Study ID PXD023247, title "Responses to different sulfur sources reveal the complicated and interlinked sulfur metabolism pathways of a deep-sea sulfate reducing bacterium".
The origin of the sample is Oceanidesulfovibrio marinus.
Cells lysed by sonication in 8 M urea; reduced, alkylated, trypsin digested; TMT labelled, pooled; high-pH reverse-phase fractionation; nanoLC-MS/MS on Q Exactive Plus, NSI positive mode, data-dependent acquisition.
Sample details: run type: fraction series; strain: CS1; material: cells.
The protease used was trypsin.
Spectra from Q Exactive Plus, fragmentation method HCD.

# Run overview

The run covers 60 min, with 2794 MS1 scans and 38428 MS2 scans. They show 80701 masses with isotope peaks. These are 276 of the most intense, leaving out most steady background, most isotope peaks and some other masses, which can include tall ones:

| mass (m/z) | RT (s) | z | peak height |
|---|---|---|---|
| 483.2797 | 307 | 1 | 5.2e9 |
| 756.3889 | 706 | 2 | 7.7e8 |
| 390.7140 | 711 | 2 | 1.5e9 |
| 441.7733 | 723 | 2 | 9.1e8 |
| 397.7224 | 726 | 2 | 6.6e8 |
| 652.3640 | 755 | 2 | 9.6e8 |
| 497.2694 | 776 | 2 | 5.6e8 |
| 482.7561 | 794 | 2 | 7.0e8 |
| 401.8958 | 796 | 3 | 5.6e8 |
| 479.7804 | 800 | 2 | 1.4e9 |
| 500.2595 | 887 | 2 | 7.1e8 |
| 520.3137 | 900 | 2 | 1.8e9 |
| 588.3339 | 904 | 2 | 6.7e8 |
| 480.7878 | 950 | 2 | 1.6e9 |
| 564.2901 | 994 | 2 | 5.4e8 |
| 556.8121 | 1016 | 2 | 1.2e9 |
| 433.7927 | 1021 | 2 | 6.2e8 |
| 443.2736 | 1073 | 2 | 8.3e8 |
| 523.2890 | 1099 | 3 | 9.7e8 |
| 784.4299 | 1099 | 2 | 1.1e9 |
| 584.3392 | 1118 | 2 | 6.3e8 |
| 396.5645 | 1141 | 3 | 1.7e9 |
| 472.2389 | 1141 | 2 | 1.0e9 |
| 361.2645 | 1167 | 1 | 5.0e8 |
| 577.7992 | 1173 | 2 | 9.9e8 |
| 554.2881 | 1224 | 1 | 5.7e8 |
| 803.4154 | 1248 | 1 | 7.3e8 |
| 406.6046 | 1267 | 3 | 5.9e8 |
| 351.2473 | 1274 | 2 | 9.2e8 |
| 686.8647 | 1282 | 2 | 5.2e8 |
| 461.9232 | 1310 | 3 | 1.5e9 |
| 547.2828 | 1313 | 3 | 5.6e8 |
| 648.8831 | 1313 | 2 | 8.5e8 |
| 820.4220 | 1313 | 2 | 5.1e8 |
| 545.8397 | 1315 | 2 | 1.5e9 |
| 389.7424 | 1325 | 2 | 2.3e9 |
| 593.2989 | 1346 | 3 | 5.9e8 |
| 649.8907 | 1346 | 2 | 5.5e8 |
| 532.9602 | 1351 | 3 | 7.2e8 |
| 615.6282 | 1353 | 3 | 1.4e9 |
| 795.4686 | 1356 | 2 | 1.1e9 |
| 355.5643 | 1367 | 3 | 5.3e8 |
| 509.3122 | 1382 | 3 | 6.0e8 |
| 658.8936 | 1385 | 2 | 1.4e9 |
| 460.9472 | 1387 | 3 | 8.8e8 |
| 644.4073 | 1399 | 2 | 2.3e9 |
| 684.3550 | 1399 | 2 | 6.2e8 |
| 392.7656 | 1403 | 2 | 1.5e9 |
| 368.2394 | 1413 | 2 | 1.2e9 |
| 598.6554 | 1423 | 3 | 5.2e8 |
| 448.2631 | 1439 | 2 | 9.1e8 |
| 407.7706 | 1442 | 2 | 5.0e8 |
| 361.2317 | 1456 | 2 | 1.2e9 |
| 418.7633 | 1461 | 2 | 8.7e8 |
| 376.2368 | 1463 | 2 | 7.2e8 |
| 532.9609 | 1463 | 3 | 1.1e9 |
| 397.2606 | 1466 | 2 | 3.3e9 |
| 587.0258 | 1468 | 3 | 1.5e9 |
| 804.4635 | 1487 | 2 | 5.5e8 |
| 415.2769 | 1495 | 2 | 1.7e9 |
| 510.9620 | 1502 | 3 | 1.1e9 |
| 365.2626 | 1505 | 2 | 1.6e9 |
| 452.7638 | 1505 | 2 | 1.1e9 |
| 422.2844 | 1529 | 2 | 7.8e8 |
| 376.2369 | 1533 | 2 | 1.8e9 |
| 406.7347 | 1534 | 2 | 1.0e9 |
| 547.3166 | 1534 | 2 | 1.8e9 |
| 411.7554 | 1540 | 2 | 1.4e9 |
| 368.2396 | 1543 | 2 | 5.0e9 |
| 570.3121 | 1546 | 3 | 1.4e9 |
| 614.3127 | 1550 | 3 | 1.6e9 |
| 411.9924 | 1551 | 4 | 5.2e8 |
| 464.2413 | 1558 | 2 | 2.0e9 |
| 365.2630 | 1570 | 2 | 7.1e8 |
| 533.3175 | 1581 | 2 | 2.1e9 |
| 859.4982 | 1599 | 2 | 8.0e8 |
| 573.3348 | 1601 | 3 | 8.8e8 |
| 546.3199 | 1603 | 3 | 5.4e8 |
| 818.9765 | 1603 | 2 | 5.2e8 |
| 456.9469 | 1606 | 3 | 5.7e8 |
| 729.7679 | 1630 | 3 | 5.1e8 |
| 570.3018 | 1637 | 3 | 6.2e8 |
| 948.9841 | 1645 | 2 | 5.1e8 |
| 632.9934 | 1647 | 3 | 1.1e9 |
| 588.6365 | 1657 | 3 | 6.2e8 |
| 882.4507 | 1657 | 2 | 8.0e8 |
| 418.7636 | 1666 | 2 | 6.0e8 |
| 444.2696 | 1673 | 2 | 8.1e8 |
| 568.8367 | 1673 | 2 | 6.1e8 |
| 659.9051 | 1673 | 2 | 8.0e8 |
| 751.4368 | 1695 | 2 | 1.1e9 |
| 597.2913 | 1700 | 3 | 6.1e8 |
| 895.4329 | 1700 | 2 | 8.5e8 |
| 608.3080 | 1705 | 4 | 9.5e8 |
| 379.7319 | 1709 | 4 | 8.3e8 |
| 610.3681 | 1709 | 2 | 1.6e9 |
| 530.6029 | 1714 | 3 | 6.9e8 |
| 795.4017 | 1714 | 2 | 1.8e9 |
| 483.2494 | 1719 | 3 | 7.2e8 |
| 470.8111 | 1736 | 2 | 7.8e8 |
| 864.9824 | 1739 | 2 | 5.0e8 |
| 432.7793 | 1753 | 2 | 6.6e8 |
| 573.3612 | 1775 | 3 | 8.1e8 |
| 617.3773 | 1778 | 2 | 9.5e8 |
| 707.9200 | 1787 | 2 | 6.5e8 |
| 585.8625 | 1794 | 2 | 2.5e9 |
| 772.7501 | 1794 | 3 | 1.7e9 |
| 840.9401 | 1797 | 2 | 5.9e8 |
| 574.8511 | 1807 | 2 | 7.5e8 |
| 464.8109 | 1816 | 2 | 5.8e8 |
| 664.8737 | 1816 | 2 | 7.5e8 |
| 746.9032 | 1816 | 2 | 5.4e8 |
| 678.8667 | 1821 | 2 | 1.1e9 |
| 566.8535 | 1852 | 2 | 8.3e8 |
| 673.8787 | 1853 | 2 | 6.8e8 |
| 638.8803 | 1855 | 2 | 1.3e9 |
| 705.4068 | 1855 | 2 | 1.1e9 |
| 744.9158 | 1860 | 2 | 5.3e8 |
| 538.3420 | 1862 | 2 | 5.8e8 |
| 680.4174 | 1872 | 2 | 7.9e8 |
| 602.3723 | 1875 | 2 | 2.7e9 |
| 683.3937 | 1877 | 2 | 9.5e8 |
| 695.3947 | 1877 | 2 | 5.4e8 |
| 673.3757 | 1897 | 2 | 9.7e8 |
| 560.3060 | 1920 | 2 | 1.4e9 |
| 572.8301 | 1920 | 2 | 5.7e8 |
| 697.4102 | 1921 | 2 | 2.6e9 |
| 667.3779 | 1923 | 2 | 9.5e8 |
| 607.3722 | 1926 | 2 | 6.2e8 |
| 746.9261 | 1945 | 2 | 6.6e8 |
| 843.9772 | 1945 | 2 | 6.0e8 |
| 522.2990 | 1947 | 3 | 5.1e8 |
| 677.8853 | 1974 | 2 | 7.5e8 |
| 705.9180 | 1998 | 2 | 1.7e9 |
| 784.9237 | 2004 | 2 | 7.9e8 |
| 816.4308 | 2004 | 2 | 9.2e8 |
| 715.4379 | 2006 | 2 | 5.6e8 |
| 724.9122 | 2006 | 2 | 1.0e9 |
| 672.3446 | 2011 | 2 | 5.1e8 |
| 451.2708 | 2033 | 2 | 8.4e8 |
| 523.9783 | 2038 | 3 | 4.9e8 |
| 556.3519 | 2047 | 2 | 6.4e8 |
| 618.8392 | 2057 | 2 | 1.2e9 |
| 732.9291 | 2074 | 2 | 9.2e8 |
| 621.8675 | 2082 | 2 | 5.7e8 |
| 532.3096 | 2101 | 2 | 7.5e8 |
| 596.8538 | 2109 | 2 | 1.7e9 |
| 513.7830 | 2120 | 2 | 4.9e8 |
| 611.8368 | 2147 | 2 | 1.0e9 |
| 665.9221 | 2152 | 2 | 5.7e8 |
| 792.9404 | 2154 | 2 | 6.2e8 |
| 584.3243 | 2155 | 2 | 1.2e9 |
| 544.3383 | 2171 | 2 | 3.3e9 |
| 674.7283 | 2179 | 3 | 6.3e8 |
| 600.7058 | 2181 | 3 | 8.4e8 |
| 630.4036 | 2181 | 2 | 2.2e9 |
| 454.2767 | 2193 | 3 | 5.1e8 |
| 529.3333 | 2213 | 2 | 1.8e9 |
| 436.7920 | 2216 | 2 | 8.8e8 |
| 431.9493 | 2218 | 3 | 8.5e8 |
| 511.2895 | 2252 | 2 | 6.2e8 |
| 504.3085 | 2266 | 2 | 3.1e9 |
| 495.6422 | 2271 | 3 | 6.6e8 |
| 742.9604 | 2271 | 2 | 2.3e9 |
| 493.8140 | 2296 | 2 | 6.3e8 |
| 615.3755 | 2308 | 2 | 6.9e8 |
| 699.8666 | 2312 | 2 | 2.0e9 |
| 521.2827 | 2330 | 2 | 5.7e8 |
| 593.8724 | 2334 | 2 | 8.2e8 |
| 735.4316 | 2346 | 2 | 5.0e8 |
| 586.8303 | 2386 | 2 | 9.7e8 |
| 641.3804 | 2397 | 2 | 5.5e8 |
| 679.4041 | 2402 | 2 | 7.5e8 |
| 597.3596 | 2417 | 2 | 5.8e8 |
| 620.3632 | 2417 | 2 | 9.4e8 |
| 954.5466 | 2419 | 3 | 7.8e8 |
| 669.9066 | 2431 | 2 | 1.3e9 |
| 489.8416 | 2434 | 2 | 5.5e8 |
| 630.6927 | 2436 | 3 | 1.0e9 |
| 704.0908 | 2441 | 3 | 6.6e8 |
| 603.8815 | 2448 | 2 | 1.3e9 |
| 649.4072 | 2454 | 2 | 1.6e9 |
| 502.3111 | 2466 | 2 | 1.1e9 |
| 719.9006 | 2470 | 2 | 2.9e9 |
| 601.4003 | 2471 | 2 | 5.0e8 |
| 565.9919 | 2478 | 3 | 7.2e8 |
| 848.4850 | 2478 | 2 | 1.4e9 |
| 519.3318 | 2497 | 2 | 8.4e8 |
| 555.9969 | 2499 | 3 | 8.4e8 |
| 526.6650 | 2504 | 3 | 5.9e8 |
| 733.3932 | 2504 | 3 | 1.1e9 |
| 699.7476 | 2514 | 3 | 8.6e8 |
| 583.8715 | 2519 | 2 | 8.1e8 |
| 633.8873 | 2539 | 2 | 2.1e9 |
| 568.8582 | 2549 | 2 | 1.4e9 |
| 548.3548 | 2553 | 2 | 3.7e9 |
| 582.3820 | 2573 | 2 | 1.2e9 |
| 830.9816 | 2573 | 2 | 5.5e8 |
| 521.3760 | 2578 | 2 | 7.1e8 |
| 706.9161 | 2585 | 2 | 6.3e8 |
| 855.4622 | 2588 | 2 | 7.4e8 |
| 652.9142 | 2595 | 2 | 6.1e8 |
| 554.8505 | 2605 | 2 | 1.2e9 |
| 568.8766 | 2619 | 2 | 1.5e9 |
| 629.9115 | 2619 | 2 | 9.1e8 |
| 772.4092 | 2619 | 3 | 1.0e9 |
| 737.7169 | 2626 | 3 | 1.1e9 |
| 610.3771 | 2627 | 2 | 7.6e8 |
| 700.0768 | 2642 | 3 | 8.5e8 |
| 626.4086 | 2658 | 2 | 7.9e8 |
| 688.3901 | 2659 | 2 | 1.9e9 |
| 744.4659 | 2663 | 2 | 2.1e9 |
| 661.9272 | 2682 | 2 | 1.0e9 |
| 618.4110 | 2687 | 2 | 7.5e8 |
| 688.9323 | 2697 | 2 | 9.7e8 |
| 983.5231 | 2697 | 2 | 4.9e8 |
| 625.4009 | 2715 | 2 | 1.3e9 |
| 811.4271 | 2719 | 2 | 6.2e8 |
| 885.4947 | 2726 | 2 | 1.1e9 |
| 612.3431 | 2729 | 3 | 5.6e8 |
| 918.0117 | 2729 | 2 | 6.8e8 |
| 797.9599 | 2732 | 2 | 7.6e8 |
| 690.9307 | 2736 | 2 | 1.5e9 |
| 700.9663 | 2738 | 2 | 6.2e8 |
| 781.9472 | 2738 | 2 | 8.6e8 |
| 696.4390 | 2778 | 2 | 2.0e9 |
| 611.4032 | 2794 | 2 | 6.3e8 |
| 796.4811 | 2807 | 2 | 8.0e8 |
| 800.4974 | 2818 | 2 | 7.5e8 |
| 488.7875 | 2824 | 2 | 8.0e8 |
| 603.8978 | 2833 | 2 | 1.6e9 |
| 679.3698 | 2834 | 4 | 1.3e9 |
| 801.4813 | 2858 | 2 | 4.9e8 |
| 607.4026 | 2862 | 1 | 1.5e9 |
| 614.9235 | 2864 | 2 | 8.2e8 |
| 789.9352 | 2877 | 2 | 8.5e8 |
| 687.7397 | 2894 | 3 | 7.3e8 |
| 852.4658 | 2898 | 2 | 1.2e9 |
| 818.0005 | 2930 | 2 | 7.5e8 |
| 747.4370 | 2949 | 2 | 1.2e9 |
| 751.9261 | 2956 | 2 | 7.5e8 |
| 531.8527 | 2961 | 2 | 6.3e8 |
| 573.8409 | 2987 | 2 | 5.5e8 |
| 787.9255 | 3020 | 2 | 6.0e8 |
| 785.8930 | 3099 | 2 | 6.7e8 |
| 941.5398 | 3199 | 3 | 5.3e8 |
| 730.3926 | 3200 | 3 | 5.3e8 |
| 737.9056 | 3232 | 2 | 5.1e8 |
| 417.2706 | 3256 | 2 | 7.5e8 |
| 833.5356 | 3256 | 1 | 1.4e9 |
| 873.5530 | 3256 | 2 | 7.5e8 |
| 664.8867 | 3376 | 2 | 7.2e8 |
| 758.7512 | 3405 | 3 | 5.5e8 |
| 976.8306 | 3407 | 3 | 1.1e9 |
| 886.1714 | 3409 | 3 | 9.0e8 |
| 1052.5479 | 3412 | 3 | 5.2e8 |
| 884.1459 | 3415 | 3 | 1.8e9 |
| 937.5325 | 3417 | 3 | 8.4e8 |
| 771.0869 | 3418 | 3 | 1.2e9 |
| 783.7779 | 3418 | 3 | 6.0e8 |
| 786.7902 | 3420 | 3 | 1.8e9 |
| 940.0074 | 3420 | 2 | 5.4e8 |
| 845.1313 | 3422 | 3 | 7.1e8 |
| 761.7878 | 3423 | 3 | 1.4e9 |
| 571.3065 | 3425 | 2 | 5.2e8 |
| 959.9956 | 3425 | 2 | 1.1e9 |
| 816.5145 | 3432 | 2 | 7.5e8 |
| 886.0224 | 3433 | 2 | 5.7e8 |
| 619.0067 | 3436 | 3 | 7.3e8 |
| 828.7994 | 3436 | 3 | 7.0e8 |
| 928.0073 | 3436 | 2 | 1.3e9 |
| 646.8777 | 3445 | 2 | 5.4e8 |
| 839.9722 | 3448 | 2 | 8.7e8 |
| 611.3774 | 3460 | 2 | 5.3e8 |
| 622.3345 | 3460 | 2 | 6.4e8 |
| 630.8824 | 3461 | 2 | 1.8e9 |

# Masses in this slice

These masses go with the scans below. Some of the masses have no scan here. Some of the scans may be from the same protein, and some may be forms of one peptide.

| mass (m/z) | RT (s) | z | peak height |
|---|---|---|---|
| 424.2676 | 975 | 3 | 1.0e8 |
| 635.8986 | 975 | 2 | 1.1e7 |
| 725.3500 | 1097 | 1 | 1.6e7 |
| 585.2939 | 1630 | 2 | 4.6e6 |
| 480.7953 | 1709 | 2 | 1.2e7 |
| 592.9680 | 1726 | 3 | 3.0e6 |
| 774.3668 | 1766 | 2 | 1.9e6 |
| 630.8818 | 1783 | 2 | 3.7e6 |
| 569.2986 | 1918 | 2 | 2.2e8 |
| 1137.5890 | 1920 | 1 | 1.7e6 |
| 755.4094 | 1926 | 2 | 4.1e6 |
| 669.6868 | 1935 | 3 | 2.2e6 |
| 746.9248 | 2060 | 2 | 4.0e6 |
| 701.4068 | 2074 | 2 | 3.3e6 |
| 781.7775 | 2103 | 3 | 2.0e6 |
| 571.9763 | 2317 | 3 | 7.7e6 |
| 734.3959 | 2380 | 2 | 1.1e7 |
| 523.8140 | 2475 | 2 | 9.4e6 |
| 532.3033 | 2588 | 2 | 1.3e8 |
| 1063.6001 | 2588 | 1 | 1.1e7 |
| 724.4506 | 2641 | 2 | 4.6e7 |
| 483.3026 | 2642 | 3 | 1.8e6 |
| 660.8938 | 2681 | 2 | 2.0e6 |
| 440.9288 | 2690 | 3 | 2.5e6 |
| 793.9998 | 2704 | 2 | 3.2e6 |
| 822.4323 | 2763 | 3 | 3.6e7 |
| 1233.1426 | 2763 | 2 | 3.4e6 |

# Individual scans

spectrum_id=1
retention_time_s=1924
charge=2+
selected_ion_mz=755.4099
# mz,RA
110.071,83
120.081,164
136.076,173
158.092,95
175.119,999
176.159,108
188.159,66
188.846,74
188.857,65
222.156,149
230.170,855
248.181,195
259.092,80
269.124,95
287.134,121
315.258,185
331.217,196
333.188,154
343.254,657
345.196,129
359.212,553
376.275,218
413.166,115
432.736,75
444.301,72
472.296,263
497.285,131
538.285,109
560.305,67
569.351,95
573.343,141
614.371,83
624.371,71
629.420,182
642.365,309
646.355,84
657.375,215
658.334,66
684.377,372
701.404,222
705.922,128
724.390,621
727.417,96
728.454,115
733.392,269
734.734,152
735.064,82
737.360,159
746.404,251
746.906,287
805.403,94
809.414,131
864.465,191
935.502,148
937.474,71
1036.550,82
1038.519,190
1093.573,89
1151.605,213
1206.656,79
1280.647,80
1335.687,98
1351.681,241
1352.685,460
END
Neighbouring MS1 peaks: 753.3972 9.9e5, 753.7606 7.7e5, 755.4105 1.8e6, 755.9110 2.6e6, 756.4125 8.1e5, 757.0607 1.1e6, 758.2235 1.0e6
Best hit: [+229.1629]-ELTQYATGLER [99%]
From: histidine kinase (DQK91_12765, A0A6P1ZFT5)
Marked peaks: immonium Y = 136.076, y1-NH3 = 158.092, y1 = 175.119, intact tag = 230.170, y2-NH3 = 287.134, a1 = 331.217, b1 = 359.212, a2 = 444.301, b2 = 472.296, b3 = 573.343, y6 = 646.355, b4-NH3 = 684.377, b4 = 701.404, p-H2O^2 = 746.404, p-H2O^2 isotope = 746.906, y7 = 809.414, b5 = 864.465, b6 = 935.502, y8 = 937.474, b7 = 1036.550, y9 = 1038.519, b8 = 1093.573, y10 = 1151.605, b9 = 1206.656, b10 = 1335.687

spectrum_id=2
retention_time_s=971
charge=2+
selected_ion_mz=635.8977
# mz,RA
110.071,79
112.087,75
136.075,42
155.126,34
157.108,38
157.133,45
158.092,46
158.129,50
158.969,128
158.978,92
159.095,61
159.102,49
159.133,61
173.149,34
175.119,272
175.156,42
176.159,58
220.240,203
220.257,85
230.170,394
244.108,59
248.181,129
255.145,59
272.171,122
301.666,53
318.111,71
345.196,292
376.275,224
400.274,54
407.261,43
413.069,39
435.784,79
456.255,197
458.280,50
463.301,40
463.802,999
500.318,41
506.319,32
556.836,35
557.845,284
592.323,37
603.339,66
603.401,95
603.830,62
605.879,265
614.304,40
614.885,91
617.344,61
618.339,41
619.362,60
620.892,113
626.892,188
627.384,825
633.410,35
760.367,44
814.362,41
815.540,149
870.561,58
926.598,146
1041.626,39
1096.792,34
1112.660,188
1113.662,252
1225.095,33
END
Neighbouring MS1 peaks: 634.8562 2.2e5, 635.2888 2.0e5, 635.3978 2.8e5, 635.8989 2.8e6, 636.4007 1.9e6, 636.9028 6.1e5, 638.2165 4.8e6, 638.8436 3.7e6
Best hit: [+229.1629]-DLK[+229.1629]PSPR [90%]
From: Glucose-1-phosphate thymidylyltransferase (rfbA, A0A6P1ZM82)
Marked peaks: immonium R-NH3 = 112.087, y1-H2O = 157.108, y1-NH3 = 158.092, y1 = 175.119, intact tag = 230.170, y2-NH3 = 255.145, y2 = 272.171, b1 = 345.196, y5^2 = 407.261, y4 = 456.255, b2 = 458.280, y6^2 = 463.802, b5^2 = 500.318, p-H2O^2 = 626.892, p-NH3^2 = 627.384, b3 = 815.540, y6 = 926.598

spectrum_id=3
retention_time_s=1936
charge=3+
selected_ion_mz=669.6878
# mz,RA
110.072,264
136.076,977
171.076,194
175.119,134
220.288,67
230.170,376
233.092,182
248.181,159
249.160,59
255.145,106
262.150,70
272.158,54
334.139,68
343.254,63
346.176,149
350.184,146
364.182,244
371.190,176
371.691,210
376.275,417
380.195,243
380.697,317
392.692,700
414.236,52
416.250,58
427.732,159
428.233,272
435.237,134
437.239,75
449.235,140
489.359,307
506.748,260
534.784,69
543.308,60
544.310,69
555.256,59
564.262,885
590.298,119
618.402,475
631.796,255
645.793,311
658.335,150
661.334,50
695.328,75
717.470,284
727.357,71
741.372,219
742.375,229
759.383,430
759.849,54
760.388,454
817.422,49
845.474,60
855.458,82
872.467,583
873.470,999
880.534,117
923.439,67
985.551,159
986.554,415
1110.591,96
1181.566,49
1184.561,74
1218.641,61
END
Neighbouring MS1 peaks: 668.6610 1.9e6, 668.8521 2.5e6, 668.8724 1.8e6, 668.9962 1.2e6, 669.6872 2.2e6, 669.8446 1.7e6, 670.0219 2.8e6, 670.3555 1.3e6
Best hit: [+229.1629]-EGSSHGIDDYVELK[+229.1629] [99%]
From: NAD-dependent succinate-semialdehyde dehydrogenase (E8L03_12725, A0ABX6NGP5)
Marked peaks: immonium H = 110.072, immonium Y = 136.076, intact tag = 230.170, b5^2 = 364.182, y1 = 376.275, b6^2 = 392.692, b7^2 = 449.235, y2 = 489.359, b8^2 = 506.748, b9-H2O^2 = 555.256, b9^2 = 564.262, b4 = 590.298, y3 = 618.402, b10^2 = 645.793, b11^2 = 695.328, y4 = 717.470, b5 = 727.357, b12^2 = 759.849, y5 = 880.534, y7 = 1110.591

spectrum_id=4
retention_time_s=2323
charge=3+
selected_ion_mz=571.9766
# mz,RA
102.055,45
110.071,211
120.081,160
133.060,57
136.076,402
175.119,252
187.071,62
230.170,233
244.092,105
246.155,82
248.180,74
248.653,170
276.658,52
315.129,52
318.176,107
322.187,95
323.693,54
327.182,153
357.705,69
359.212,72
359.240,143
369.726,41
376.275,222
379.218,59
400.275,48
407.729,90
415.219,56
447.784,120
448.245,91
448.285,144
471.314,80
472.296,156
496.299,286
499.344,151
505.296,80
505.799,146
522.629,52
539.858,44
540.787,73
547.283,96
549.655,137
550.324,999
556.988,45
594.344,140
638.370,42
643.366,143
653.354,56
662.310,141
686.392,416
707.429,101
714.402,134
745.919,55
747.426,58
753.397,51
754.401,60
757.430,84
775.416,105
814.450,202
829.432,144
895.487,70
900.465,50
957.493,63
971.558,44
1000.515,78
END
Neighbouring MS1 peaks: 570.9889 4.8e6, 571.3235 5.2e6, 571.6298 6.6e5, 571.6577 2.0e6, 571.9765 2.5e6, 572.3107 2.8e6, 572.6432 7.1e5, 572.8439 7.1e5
Best hit: [+229.1629]-ELVDAGADAFHLAR [99%]
From: Nif11 family protein (DQK91_00435, A0A6P1ZKV3)
Marked peaks: immonium E = 102.055, immonium H = 110.071, immonium F = 120.081, y1 = 175.119, intact tag = 230.170, int DAG = 244.092, y2 = 246.155, y4^2 = 248.653, int DAGA = 315.129, y5^2 = 322.187, y6^2 = 357.705, b1 = 359.212, y3 = 359.240, y7^2 = 415.219, b2 = 472.296, y4 = 496.299, y5 = 643.366, b4 = 686.392, y6 = 714.402, b5 = 757.430, b6 = 814.450, y7 = 829.432, y8 = 900.465, y9 = 957.493, b8 = 1000.515

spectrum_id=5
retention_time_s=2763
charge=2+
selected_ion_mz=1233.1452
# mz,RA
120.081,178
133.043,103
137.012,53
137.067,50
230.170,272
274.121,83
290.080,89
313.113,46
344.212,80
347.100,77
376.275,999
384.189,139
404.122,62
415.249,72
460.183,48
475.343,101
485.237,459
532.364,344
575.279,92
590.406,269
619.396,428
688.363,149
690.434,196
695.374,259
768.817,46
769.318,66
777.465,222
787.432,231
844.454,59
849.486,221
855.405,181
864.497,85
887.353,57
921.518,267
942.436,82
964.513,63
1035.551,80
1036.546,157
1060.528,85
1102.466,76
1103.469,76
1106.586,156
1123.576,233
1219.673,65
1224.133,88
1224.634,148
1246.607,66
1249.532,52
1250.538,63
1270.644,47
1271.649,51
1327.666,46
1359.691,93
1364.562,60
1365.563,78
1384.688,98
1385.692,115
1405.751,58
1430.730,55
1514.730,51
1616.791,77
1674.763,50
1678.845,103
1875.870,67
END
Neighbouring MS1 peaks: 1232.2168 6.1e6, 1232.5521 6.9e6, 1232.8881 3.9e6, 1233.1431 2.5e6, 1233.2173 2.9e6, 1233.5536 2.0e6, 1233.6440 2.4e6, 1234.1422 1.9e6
Best hit: [+229.1629]-NAC[+57.0215]LVGSEWIAADSGDTIK[+229.1629] [99%]
From: NAD-dependent succinate-semialdehyde dehydrogenase (E8L03_12725, A0ABX6NGP5)
Marked peaks: immonium C(cam) = 133.043, intact tag = 230.170, b1 = 344.212, y1 = 376.275, b2 = 415.249, int GSEW = 460.183, b3 = 575.279, y3 = 590.406, b4 = 688.363, b5 = 787.432, b6 = 844.454, y6 = 849.486, y7 = 964.513, y8 = 1035.551, b8 = 1060.528, y9 = 1106.586, y10 = 1219.673, p-H2O^2 = 1224.133, p-NH3^2 = 1224.634, b9 = 1246.607, b10 = 1359.691, y11 = 1405.751, b11 = 1430.730, b13 = 1616.791, y14 = 1678.845, b16 = 1875.870

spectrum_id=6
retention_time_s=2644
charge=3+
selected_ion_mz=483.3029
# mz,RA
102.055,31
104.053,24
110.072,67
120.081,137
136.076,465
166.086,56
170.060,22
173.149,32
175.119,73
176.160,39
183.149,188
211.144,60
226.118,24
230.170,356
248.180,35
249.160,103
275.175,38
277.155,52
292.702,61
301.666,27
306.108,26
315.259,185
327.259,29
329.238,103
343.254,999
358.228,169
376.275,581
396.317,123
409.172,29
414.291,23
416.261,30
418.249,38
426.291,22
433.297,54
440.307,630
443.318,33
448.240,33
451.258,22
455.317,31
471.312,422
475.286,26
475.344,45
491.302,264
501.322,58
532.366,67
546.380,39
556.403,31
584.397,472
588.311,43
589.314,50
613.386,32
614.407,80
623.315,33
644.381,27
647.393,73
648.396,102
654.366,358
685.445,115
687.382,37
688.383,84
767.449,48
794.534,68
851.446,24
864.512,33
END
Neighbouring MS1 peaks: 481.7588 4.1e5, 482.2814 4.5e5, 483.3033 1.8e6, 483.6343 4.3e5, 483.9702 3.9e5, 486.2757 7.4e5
Best hit: [+229.1629]-QLLPIYDK[+229.1629] [99%]
From: Glucose-1-phosphate thymidylyltransferase (rfbA, A0A6P1ZM82)
Marked peaks: immonium Y = 136.076, intact tag = 230.170, b1 = 358.228, y1 = 376.275, a2 = 443.318, b2 = 471.312, y2 = 491.302, a3 = 556.403, b3 = 584.397, y3 = 654.366, y4 = 767.449, b5 = 794.534

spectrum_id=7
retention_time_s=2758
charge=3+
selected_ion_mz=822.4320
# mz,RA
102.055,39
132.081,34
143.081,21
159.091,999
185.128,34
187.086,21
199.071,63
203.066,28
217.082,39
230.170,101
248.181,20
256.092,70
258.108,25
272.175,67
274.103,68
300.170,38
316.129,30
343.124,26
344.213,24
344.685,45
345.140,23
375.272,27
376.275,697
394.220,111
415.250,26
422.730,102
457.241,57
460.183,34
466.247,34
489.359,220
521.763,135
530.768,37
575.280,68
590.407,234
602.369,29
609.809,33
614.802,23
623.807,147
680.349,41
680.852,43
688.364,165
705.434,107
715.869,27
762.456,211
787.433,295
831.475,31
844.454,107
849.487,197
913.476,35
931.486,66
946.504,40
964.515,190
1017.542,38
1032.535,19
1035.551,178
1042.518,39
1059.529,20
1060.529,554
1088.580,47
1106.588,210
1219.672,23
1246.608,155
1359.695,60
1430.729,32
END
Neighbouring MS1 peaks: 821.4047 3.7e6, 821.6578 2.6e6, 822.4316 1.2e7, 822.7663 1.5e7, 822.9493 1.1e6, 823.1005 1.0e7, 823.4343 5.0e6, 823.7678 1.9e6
Same neutral mass as scan 5, in a different charge state and at about the same time. Shared peaks include scan 5's b11, y1, y3, y6, y7, y8, y9 and y10.
Best hit: [+229.1629]-NAC[+57.0215]LVGSEWIAADSGDTIK[+229.1629] [99%]
From: NAD-dependent succinate-semialdehyde dehydrogenase (E8L03_12725, A0ABX6NGP5)
Marked peaks: immonium E = 102.055, int AA = 143.081, immonium W = 159.091, int IA = 185.128, int SE-H2O = 199.071, int DS = 203.066, int SE = 217.082, intact tag = 230.170, int GSE-H2O = 256.092, int AAD = 258.108, int WI-CO = 272.175, int GSE = 274.103, int WI = 300.170, int EW = 316.129, b1 = 344.213, int AADS = 345.140, y1 = 376.275, b2 = 415.250, int GSEW = 460.183, y2 = 489.359, b3 = 575.280, y3 = 590.407, b4 = 688.364, y4 = 705.434, y5 = 762.456, b5 = 787.433, y6-H2O = 831.475, b6 = 844.454, y6 = 849.487, b7-H2O = 913.476, b7 = 931.486, y7-H2O = 946.504, y7 = 964.515, y8-H2O = 1017.542, a8 = 1032.535, y8 = 1035.551, b8-H2O = 1042.518, b8 = 1060.529, y9-H2O = 1088.580, y9 = 1106.588, y10 = 1219.672, b9 = 1246.608, b10 = 1359.695, b11 = 1430.729

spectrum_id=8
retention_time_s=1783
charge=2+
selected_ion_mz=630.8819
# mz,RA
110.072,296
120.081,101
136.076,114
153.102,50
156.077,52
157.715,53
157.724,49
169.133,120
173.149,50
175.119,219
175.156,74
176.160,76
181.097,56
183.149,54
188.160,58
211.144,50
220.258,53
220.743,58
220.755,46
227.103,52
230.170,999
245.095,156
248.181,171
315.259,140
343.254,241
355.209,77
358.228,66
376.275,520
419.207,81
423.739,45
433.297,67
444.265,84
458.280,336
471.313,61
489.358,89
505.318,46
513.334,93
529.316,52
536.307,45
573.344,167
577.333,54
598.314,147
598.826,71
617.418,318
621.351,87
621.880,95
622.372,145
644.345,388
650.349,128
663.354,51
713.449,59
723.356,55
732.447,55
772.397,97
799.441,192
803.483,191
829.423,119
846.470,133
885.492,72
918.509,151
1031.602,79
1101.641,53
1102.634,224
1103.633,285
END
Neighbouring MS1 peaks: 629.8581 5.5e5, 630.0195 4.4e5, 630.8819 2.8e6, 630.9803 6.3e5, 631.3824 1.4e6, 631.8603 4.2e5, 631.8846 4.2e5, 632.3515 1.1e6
Best hit: [+229.1629]-IDADQLK[+229.1629] [99%]
From: Glucose-1-phosphate thymidylyltransferase (rfbA, A0A6P1ZM82)
Marked peaks: intact tag = 230.170, a1 = 315.259, b1 = 343.254, y1 = 376.275, b2 = 458.280, y2 = 489.358, b3 = 529.316, y3 = 617.418, p-H2O^2 = 621.880, p-NH3^2 = 622.372, b4 = 644.345, y4 = 732.447, b5 = 772.397, y5 = 803.483, b6 = 885.492, y6 = 918.509

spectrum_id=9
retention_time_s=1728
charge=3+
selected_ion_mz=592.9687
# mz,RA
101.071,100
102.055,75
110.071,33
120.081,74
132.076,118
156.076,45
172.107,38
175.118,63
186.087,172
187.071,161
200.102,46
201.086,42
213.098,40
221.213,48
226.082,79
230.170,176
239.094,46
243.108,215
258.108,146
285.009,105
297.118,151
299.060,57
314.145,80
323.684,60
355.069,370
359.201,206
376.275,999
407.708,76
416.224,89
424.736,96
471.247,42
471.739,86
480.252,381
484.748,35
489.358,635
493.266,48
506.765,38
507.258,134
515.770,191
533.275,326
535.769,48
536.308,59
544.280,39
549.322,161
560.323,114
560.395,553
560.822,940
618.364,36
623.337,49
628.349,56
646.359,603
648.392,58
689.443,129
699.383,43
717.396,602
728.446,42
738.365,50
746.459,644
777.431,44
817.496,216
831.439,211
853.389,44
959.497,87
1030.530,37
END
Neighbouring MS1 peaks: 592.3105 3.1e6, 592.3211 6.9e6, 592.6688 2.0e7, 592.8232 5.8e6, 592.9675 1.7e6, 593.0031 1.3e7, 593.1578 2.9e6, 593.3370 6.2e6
Best hit: [+229.1629]-YGVVEFDDSC[+57.0215]K[+229.1629] [90%]
From: Glucose-1-phosphate thymidylyltransferase (rfbA, A0A6P1ZM82)
Marked peaks: immonium E = 102.055, immonium F = 120.081, intact tag = 230.170, y1 = 376.275, y2 = 536.308, b3 = 549.322, y3 = 623.337, b4 = 648.392, y4 = 738.365, b5 = 777.431, y5 = 853.389

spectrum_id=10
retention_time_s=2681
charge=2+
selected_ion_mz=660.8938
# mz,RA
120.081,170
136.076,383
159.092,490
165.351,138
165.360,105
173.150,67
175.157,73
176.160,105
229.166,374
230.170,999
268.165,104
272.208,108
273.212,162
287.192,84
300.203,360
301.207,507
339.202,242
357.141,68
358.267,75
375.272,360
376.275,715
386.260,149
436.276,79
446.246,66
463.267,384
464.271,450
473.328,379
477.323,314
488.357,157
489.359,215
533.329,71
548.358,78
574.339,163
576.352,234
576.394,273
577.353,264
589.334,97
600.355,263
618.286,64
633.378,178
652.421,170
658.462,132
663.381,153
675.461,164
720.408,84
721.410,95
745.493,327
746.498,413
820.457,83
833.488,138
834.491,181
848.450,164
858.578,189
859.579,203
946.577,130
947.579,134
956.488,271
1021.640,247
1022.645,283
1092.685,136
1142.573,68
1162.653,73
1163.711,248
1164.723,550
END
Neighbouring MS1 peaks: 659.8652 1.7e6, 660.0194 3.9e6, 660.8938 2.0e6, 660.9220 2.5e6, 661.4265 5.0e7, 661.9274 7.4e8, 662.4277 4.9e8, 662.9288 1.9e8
Best hit: [+229.1629]-GVFEWPK[+229.1629] [90%]
From: NADH-quinone oxidoreductase subunit (DQK91_03490, A0A6P1ZNA0)
Marked peaks: immonium F = 120.081, immonium W = 159.092, intact tag = 230.170, b1 = 287.192, a2 = 358.267, y1 = 376.275, b2 = 386.260, y2 = 473.328, b3 = 533.329, a5 = 820.457, b5 = 848.450

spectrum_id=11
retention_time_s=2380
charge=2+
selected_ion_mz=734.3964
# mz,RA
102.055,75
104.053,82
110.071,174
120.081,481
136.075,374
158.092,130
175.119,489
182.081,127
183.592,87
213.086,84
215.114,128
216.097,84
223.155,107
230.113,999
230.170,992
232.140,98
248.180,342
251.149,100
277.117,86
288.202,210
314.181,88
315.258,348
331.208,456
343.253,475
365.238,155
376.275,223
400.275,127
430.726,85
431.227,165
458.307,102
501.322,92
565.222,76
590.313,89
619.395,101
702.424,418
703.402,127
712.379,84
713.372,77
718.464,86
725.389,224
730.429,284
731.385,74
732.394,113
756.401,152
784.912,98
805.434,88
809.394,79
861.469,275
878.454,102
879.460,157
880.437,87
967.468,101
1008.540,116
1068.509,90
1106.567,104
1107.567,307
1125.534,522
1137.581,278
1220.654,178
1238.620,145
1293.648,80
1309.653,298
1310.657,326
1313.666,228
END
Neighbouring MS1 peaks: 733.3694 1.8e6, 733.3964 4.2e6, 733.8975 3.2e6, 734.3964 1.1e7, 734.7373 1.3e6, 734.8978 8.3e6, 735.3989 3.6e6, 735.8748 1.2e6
Best hit: [+229.1629]-IGTSAAMFEVGR [99%]
From: Acylneuraminate cytidylyltransferase family protein (E8L03_09005, A0ABX6NEM4)
Marked peaks: immonium E = 102.055, immonium M = 104.053, immonium F = 120.081, y1-NH3 = 158.092, y1 = 175.119, y2-NH3 = 215.114, int SAA = 230.113, intact tag = 230.170, y2 = 232.140, y3-NH3 = 314.181, a1 = 315.258, y3 = 331.208, b1 = 343.253, b2 = 400.275, b3 = 501.322, p-H2O^2 = 725.389, b6 = 730.429, y7 = 809.394, b7 = 861.469, y8 = 880.437, y9 = 967.468, b8 = 1008.540, y10 = 1068.509, y11 = 1125.534, b9 = 1137.581

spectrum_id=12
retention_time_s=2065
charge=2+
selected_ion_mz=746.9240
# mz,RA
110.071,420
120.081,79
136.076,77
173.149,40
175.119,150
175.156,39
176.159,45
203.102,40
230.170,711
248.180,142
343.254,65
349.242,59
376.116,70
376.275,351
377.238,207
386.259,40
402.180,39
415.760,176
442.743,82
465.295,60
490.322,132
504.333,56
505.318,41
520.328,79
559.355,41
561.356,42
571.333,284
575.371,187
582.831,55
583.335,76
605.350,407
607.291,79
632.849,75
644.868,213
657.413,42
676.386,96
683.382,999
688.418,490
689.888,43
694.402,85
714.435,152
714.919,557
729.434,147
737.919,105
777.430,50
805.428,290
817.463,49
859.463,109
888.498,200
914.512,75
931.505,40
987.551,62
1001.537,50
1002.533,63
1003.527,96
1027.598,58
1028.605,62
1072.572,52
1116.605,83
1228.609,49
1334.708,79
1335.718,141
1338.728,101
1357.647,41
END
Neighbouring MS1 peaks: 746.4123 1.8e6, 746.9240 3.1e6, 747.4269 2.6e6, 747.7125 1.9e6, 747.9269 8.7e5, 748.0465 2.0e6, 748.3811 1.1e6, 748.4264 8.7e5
Best hit: [+229.1629]-FLDAEPAGSK[+229.1629] [99%]
From: Cobyrinate a,c-diamide synthase (cbiA, A0ABX6NJ58)
Marked peaks: immonium F = 120.081, intact tag = 230.170, a1 = 349.242, y1 = 376.275, b1 = 377.238, b2 = 490.322, y3 = 520.328, b3 = 605.350, b4 = 676.386, y5 = 688.418, p-H2O^2 = 737.919, a5 = 777.430, b5 = 805.428, y6 = 817.463, y7 = 888.498, y8 = 1003.527, y9 = 1116.605

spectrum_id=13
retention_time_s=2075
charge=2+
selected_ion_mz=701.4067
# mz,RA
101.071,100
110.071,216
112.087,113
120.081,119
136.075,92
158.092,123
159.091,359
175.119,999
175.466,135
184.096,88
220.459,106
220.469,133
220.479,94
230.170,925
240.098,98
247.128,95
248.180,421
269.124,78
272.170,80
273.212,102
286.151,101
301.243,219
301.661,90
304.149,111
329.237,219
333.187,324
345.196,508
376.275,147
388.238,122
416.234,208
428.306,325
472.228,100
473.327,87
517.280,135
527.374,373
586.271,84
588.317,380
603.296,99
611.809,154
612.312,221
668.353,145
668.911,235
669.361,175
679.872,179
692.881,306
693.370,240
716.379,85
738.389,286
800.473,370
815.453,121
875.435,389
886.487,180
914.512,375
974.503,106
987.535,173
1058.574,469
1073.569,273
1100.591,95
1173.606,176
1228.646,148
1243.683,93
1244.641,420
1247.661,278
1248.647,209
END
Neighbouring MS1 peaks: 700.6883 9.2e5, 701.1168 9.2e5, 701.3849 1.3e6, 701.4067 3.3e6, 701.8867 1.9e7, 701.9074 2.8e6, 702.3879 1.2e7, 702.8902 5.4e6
Best hit: none found
Seems to contain ions of: [+229.1629]-DATALVNWQR, charge 2, m/z 701.89; its peaks: y1 = 175.119, b2 = 416.234, b3 = 517.280, b4 = 588.317, y4 = 603.296, b6 = 800.473, y6 = 815.453, y7 = 886.487, b7 = 914.512, y8 = 987.535, y9 = 1058.574, b8 = 1100.591, b9 = 1228.646

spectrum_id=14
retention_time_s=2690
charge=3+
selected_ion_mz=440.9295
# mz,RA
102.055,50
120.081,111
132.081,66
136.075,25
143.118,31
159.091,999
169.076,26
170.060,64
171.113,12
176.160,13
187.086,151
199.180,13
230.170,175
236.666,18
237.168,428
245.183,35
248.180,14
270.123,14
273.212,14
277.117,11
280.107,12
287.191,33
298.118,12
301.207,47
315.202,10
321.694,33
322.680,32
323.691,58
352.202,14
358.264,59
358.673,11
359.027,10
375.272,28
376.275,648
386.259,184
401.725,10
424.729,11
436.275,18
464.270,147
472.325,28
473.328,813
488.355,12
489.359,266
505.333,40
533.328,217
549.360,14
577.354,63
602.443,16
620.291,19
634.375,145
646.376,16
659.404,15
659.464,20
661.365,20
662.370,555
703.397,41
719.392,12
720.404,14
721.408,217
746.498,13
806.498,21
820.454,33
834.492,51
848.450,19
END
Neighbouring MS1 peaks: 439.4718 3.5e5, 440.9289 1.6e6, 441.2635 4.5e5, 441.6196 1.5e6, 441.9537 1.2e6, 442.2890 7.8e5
The same neutral mass as scan 10, at another charge and at about the same time. Shared peaks include scan 10's b1, b2, b3, b5, y1 and y2.
Best hit: [+229.1629]-GVFEWPK[+229.1629] [99%]
From: NADH-quinone oxidoreductase subunit (DQK91_03490, A0A6P1ZNA0)
Marked peaks: immonium E = 102.055, immonium F = 120.081, immonium W = 159.091, intact tag = 230.170, y2^2 = 237.168, int FE = 277.117, b1 = 287.191, y3-NH3^2 = 321.694, a2 = 358.264, y1 = 376.275, b2 = 386.259, y2 = 473.328, a3 = 505.333, b3 = 533.328, a4 = 634.375, y3 = 659.404, b4 = 662.370, a5 = 820.454, b5 = 848.450
Looks chimeric with: [+229.1629]-AYISGLLK[+229.1629], charge 3, m/z 441.62; its peaks: b2 = 464.270, y2 = 489.359, b3 = 577.354, y3 = 602.443, y4 = 659.464, b5 = 721.408, y5 = 746.498, b6 = 834.492

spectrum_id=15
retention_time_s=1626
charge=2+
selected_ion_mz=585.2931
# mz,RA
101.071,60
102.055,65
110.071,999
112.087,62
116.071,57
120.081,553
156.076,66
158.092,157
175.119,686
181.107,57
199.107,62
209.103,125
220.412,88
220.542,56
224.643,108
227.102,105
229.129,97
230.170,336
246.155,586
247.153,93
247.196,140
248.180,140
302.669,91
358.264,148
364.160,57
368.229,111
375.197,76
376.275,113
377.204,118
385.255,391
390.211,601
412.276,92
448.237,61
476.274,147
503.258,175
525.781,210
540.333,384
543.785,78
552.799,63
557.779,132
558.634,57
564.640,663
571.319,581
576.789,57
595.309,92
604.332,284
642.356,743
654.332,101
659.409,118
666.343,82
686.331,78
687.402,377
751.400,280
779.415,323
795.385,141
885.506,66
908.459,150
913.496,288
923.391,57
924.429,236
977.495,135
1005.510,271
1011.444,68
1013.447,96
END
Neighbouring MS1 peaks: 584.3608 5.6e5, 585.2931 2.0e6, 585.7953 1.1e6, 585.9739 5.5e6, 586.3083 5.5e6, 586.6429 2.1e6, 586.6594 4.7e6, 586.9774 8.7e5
Best hit: [+229.1629]-W[+31.9898]FAEEAR [90%]
From: NAD-dependent succinate-semialdehyde dehydrogenase (E8L03_12725, A0ABX6NGP5)
Marked peaks: immonium E = 102.055, immonium R-NH3 = 112.087, immonium F = 120.081, y1-NH3 = 158.092, y1 = 175.119, y2-NH3 = 229.129, intact tag = 230.170, y2 = 246.155, y3 = 375.197, b1 = 448.237, b2 = 595.309, b3 = 666.343, b4 = 795.385, b5 = 924.429

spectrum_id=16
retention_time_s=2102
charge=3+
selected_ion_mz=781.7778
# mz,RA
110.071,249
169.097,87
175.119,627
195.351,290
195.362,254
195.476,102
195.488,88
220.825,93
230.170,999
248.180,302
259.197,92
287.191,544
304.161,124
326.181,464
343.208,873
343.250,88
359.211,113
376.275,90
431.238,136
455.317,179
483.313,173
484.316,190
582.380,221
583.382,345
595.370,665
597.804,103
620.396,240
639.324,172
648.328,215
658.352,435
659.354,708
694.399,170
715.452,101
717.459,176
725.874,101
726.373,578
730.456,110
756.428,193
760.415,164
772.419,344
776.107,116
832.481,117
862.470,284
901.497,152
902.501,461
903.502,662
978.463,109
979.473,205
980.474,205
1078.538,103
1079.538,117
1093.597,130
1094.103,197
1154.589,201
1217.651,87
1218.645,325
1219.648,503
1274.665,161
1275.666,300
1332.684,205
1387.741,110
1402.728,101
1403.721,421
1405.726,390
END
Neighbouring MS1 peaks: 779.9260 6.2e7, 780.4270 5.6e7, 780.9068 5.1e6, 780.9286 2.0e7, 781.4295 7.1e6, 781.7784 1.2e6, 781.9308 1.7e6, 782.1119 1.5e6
Best hit: no reliable match

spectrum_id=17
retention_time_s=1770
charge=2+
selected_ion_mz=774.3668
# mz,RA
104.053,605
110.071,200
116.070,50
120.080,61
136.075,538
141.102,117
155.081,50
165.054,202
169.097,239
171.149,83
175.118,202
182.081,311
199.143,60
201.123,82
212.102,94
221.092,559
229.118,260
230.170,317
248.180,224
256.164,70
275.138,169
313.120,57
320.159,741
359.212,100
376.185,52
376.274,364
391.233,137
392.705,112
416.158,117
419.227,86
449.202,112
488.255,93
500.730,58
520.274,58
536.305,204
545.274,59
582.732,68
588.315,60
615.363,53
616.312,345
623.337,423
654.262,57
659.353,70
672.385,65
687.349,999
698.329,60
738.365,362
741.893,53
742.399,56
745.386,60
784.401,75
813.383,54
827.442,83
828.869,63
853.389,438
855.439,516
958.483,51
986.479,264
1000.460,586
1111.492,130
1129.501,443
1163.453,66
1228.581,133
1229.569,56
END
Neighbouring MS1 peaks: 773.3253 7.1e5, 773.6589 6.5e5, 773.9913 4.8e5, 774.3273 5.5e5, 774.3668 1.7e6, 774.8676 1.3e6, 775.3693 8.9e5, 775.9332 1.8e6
Compared with scan 9, this peptide measures about 229.17 Da lighter. The peaks in common include scan 9's y1, y2, y3, y4 and y5. Shifted by that mass: that scan's b3 to 320.159, b4 to 419.227.
Best hit: YGVVEFDDSC[+57.0215]K[+229.1629] [99%]
From: Glucose-1-phosphate thymidylyltransferase (rfbA, A0A6P1ZM82)
Marked peaks: immonium F = 120.080, immonium Y = 136.075, int VV-CO = 171.149, int VV = 199.143, int VE-CO = 201.123, b2 = 221.092, int VE = 229.118, intact tag = 230.170, int GVV = 256.164, b3 = 320.159, int VEF = 376.185, y1 = 376.274, a4 = 391.233, b4 = 419.227, y6^2 = 500.730, y2 = 536.305, y3 = 623.337, y4 = 738.365, y5 = 853.389, y6 = 1000.460, y7-H2O = 1111.492, y7 = 1129.501

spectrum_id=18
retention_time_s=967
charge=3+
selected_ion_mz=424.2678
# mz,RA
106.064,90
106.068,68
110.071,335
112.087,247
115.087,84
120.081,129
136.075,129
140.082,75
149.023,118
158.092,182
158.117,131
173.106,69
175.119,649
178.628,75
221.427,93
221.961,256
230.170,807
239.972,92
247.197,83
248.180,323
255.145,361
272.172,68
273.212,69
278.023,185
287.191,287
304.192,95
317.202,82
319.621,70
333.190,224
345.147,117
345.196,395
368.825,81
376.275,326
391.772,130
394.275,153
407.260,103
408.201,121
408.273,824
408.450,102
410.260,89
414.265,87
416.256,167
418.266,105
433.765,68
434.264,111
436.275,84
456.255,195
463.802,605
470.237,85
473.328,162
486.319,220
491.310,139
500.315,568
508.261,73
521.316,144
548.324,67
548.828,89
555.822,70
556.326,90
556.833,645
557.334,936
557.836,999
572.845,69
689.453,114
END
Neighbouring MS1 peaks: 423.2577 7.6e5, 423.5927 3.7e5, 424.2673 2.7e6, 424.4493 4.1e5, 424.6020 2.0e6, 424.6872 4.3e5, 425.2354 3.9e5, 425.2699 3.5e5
The same neutral mass as scan 2, at another charge and at about the same time. Shared peaks include that scan's b1, b5^2, y1, y2, y4, y5^2 and y6^2.
Best hit: [+229.1629]-DLK[+229.1629]PSPR [95%]
From: Glucose-1-phosphate thymidylyltransferase (rfbA, A0A6P1ZM82)
Marked peaks: immonium R-NH3 = 112.087, y1-NH3 = 158.092, y1 = 175.119, intact tag = 230.170, y2-NH3 = 255.145, y2 = 272.172, a1 = 317.202, b1 = 345.196, y5^2 = 407.260, b3^2 = 408.273, p-H2O^3 = 418.266, y4 = 456.255, y6^2 = 463.802, b5-H2O^2 = 491.310, b5^2 = 500.315

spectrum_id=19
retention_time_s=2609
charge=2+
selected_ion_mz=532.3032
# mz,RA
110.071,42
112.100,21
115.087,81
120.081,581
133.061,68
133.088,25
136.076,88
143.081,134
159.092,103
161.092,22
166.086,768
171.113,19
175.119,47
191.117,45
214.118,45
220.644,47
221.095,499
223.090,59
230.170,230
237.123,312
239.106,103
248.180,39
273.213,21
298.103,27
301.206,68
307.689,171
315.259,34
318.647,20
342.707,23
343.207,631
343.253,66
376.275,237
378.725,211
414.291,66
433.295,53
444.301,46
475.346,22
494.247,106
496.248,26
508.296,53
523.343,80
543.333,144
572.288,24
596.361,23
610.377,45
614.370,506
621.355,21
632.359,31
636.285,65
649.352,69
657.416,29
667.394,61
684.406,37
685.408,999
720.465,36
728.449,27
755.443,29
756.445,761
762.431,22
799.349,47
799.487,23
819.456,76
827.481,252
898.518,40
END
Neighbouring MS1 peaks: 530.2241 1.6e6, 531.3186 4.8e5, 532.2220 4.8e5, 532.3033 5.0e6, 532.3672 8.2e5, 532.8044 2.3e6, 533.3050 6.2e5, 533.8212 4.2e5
Best hit: [+229.1629]-AIEAAAAAF [99%]
From: NAD-dependent succinate-semialdehyde dehydrogenase (E8L03_12725, A0ABX6NGP5)
Marked peaks: int AA-CO = 115.087, immonium F = 120.081, int AA = 143.081, y1 = 166.086, int AAA = 214.118, intact tag = 230.170, y2 = 237.123, a1 = 273.213, b1 = 301.206, b2 = 414.291, b3 = 543.333, b4-H2O = 596.361, b4 = 614.370, a5 = 657.416, b5-H2O = 667.394, b5 = 685.408, a6 = 728.449, b6 = 756.445, a7 = 799.487, b7 = 827.481, b8 = 898.518

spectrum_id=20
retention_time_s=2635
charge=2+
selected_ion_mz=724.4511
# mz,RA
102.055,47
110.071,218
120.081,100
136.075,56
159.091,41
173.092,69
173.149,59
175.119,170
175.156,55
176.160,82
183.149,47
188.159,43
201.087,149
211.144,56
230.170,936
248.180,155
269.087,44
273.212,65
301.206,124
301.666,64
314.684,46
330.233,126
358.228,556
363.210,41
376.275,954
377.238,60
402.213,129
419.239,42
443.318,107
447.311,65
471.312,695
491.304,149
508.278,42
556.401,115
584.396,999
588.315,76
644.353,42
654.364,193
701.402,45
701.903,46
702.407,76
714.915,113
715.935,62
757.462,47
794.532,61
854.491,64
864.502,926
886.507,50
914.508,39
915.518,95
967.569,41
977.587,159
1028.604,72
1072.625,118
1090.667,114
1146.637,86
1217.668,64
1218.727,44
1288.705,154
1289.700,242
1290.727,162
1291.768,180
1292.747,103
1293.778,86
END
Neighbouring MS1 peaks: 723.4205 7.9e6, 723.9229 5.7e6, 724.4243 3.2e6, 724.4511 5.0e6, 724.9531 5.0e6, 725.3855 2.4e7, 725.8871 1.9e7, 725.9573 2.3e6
The same neutral mass as scan 6, at another charge and at about the same time. Shared peaks include scan 6's b1, b2, b3, b5, y1, y2 and y3.
Best hit: [+229.1629]-QLLPIYDK[+229.1629] [98%]
From: Glucose-1-phosphate thymidylyltransferase (rfbA, A0A6P1ZM82)
Marked peaks: immonium Y = 136.075, int LP-CO = 183.149, int LP = 211.144, intact tag = 230.170, a1 = 330.233, b1 = 358.228, y1 = 376.275, a2 = 443.318, b2 = 471.312, y2 = 491.304, a3 = 556.401, b3 = 584.396, y3 = 654.364, p-NH3^2 = 715.935, b5 = 794.532, y5 = 864.502, y6 = 977.587, b7 = 1072.625, y7 = 1090.667

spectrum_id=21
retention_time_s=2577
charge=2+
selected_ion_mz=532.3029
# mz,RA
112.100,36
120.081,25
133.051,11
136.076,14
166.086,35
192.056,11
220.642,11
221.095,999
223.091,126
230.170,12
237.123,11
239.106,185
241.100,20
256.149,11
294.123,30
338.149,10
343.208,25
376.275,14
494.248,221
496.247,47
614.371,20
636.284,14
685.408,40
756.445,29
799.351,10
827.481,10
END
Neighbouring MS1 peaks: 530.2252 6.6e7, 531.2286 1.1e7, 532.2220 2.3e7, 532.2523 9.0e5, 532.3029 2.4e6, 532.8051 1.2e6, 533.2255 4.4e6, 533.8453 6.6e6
Same precursor as scan 19. Shared peaks include scan 19's b4, b5, b6, b7, y1 and y2.
Best hit: [+229.1629]-AIEAAAAAF [90%]
From: NAD-dependent succinate-semialdehyde dehydrogenase (E8L03_12725, A0ABX6NGP5)
Marked peaks: immonium F = 120.081, y1 = 166.086, intact tag = 230.170, y2 = 237.123, b4 = 614.371, b5 = 685.408, b6 = 756.445, b7 = 827.481

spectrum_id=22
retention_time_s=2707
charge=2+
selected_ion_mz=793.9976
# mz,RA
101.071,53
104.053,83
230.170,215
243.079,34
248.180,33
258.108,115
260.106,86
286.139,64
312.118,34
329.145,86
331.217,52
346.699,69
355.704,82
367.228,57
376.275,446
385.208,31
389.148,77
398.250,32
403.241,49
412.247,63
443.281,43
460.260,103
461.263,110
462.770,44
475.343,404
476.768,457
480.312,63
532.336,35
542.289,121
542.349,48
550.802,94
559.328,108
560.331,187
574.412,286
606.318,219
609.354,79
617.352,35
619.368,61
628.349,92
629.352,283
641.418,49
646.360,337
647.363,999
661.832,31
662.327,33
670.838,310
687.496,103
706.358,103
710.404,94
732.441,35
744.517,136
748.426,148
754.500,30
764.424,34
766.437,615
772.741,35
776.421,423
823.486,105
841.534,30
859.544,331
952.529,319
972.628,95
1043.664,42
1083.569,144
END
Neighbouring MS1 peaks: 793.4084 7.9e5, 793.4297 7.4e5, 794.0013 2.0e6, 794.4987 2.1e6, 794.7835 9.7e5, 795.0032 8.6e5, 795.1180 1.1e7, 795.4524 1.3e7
Best hit: unknown

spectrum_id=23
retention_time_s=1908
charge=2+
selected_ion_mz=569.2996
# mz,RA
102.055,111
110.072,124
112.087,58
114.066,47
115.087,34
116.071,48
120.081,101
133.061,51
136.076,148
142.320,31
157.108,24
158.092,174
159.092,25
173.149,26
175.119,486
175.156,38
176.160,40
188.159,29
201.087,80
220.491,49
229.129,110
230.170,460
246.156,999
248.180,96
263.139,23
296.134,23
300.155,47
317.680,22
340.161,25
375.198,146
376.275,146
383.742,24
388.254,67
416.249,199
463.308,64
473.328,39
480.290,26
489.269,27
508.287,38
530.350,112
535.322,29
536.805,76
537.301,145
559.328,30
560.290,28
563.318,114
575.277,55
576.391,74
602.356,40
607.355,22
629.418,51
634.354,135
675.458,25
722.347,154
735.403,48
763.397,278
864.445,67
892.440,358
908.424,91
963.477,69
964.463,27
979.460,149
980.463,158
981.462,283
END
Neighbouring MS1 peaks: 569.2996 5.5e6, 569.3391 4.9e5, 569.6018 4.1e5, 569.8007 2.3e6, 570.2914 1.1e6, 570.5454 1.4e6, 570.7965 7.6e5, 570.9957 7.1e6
Against scan 15, the neutral mass is about 31.99 Da lighter. The peaks in common include that scan's y1, y2 and y3. Shifted by that mass: that scan's b1 to 416.249, b2 to 563.318, b3 to 634.354, b4 to 763.397, b5 to 892.440.
Best hit: [+229.1629]-WFAEEAR [99%]
From: NAD-dependent succinate-semialdehyde dehydrogenase (E8L03_12725, A0ABX6NGP5)
Marked peaks: immonium E = 102.055, immonium R-NH3 = 112.087, immonium F = 120.081, y1-H2O = 157.108, y1-NH3 = 158.092, immonium W = 159.092, y1 = 175.119, int AE = 201.087, y2-NH3 = 229.129, intact tag = 230.170, y2 = 246.156, y3 = 375.198, a1 = 388.254, b1 = 416.249, a2 = 535.322, p-H2O^2 = 560.290, b2 = 563.318, y5 = 575.277, b3 = 634.354, y6 = 722.347, a4 = 735.403, b4 = 763.397, a5 = 864.445, b5 = 892.440, b6 = 963.477

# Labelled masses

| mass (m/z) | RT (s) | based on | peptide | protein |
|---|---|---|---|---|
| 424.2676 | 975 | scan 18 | [+229.1629]-DLK[+229.1629]PSPR | rfbA |
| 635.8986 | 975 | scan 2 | [+229.1629]-DLK[+229.1629]PSPR | rfbA |
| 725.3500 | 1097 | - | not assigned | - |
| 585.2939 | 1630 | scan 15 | [+229.1629]-W[+31.9898]FAEEAR | NAD-dependent succinate-semialdehyde dehydrogenase (A0ABX6NGP5) |
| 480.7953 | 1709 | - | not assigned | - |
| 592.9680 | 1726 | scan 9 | [+229.1629]-YGVVEFDDSC[+57.0215]K[+229.1629] | rfbA |
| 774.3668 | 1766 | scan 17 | YGVVEFDDSC[+57.0215]K[+229.1629] | rfbA |
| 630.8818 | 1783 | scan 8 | [+229.1629]-IDADQLK[+229.1629] | rfbA |
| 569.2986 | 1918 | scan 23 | [+229.1629]-WFAEEAR | NAD-dependent succinate-semialdehyde dehydrogenase (A0ABX6NGP5) |
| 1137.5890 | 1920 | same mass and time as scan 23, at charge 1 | [+229.1629]-WFAEEAR | NAD-dependent succinate-semialdehyde dehydrogenase (A0ABX6NGP5) |
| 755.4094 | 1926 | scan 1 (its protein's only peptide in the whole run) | [+229.1629]-ELTQYATGLER | histidine kinase (A0A6P1ZFT5) (rests on one peptide) |
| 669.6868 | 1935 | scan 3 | [+229.1629]-EGSSHGIDDYVELK[+229.1629] | NAD-dependent succinate-semialdehyde dehydrogenase (A0ABX6NGP5) |
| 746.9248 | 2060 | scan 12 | [+229.1629]-FLDAEPAGSK[+229.1629] | cbiA |
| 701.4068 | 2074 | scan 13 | not assigned | - |
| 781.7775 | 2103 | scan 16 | not assigned | - |
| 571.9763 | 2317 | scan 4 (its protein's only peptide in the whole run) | [+229.1629]-ELVDAGADAFHLAR | Nif11 family protein (A0A6P1ZKV3) (rests on one peptide) |
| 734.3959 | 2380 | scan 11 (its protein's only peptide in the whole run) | [+229.1629]-IGTSAAMFEVGR | Acylneuraminate cytidylyltransferase family protein (A0ABX6NEM4) (rests on one peptide) |
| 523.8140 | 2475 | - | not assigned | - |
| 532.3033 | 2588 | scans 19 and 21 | [+229.1629]-AIEAAAAAF | NAD-dependent succinate-semialdehyde dehydrogenase (A0ABX6NGP5) |
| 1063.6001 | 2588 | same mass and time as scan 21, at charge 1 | [+229.1629]-AIEAAAAAF | NAD-dependent succinate-semialdehyde dehydrogenase (A0ABX6NGP5) |
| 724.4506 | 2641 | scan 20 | [+229.1629]-QLLPIYDK[+229.1629] | rfbA |
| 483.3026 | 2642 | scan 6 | [+229.1629]-QLLPIYDK[+229.1629] | rfbA |
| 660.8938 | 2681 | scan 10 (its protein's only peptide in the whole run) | [+229.1629]-GVFEWPK[+229.1629] | NADH-quinone oxidoreductase subunit (A0A6P1ZNA0) (rests on one peptide) |
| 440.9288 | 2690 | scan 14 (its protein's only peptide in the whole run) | [+229.1629]-GVFEWPK[+229.1629] | NADH-quinone oxidoreductase subunit (A0A6P1ZNA0) (rests on one peptide) |
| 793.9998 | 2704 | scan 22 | not assigned | - |
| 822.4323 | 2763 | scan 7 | [+229.1629]-NAC[+57.0215]LVGSEWIAADSGDTIK[+229.1629] | NAD-dependent succinate-semialdehyde dehydrogenase (A0ABX6NGP5) |
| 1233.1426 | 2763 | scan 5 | [+229.1629]-NAC[+57.0215]LVGSEWIAADSGDTIK[+229.1629] | NAD-dependent succinate-semialdehyde dehydrogenase (A0ABX6NGP5) |

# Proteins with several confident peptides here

- Scans 2, 6, 8, 9, 17, 18 and 20: 4 peptides of Glucose-1-phosphate thymidylyltransferase (rfbA, A0A6P1ZM82). These scans cover residues 24-31, 143-153, 186-192 and 261-267 of its 295 residues.
- Scans 3, 5, 7, 15, 19, 21 and 23: 4 peptides of NAD-dependent succinate-semialdehyde dehydrogenase (E8L03_12725, A0ABX6NGP5). These scans cover residues 11-29, 53-61, 118-124 and 463-476 of its 484 residues.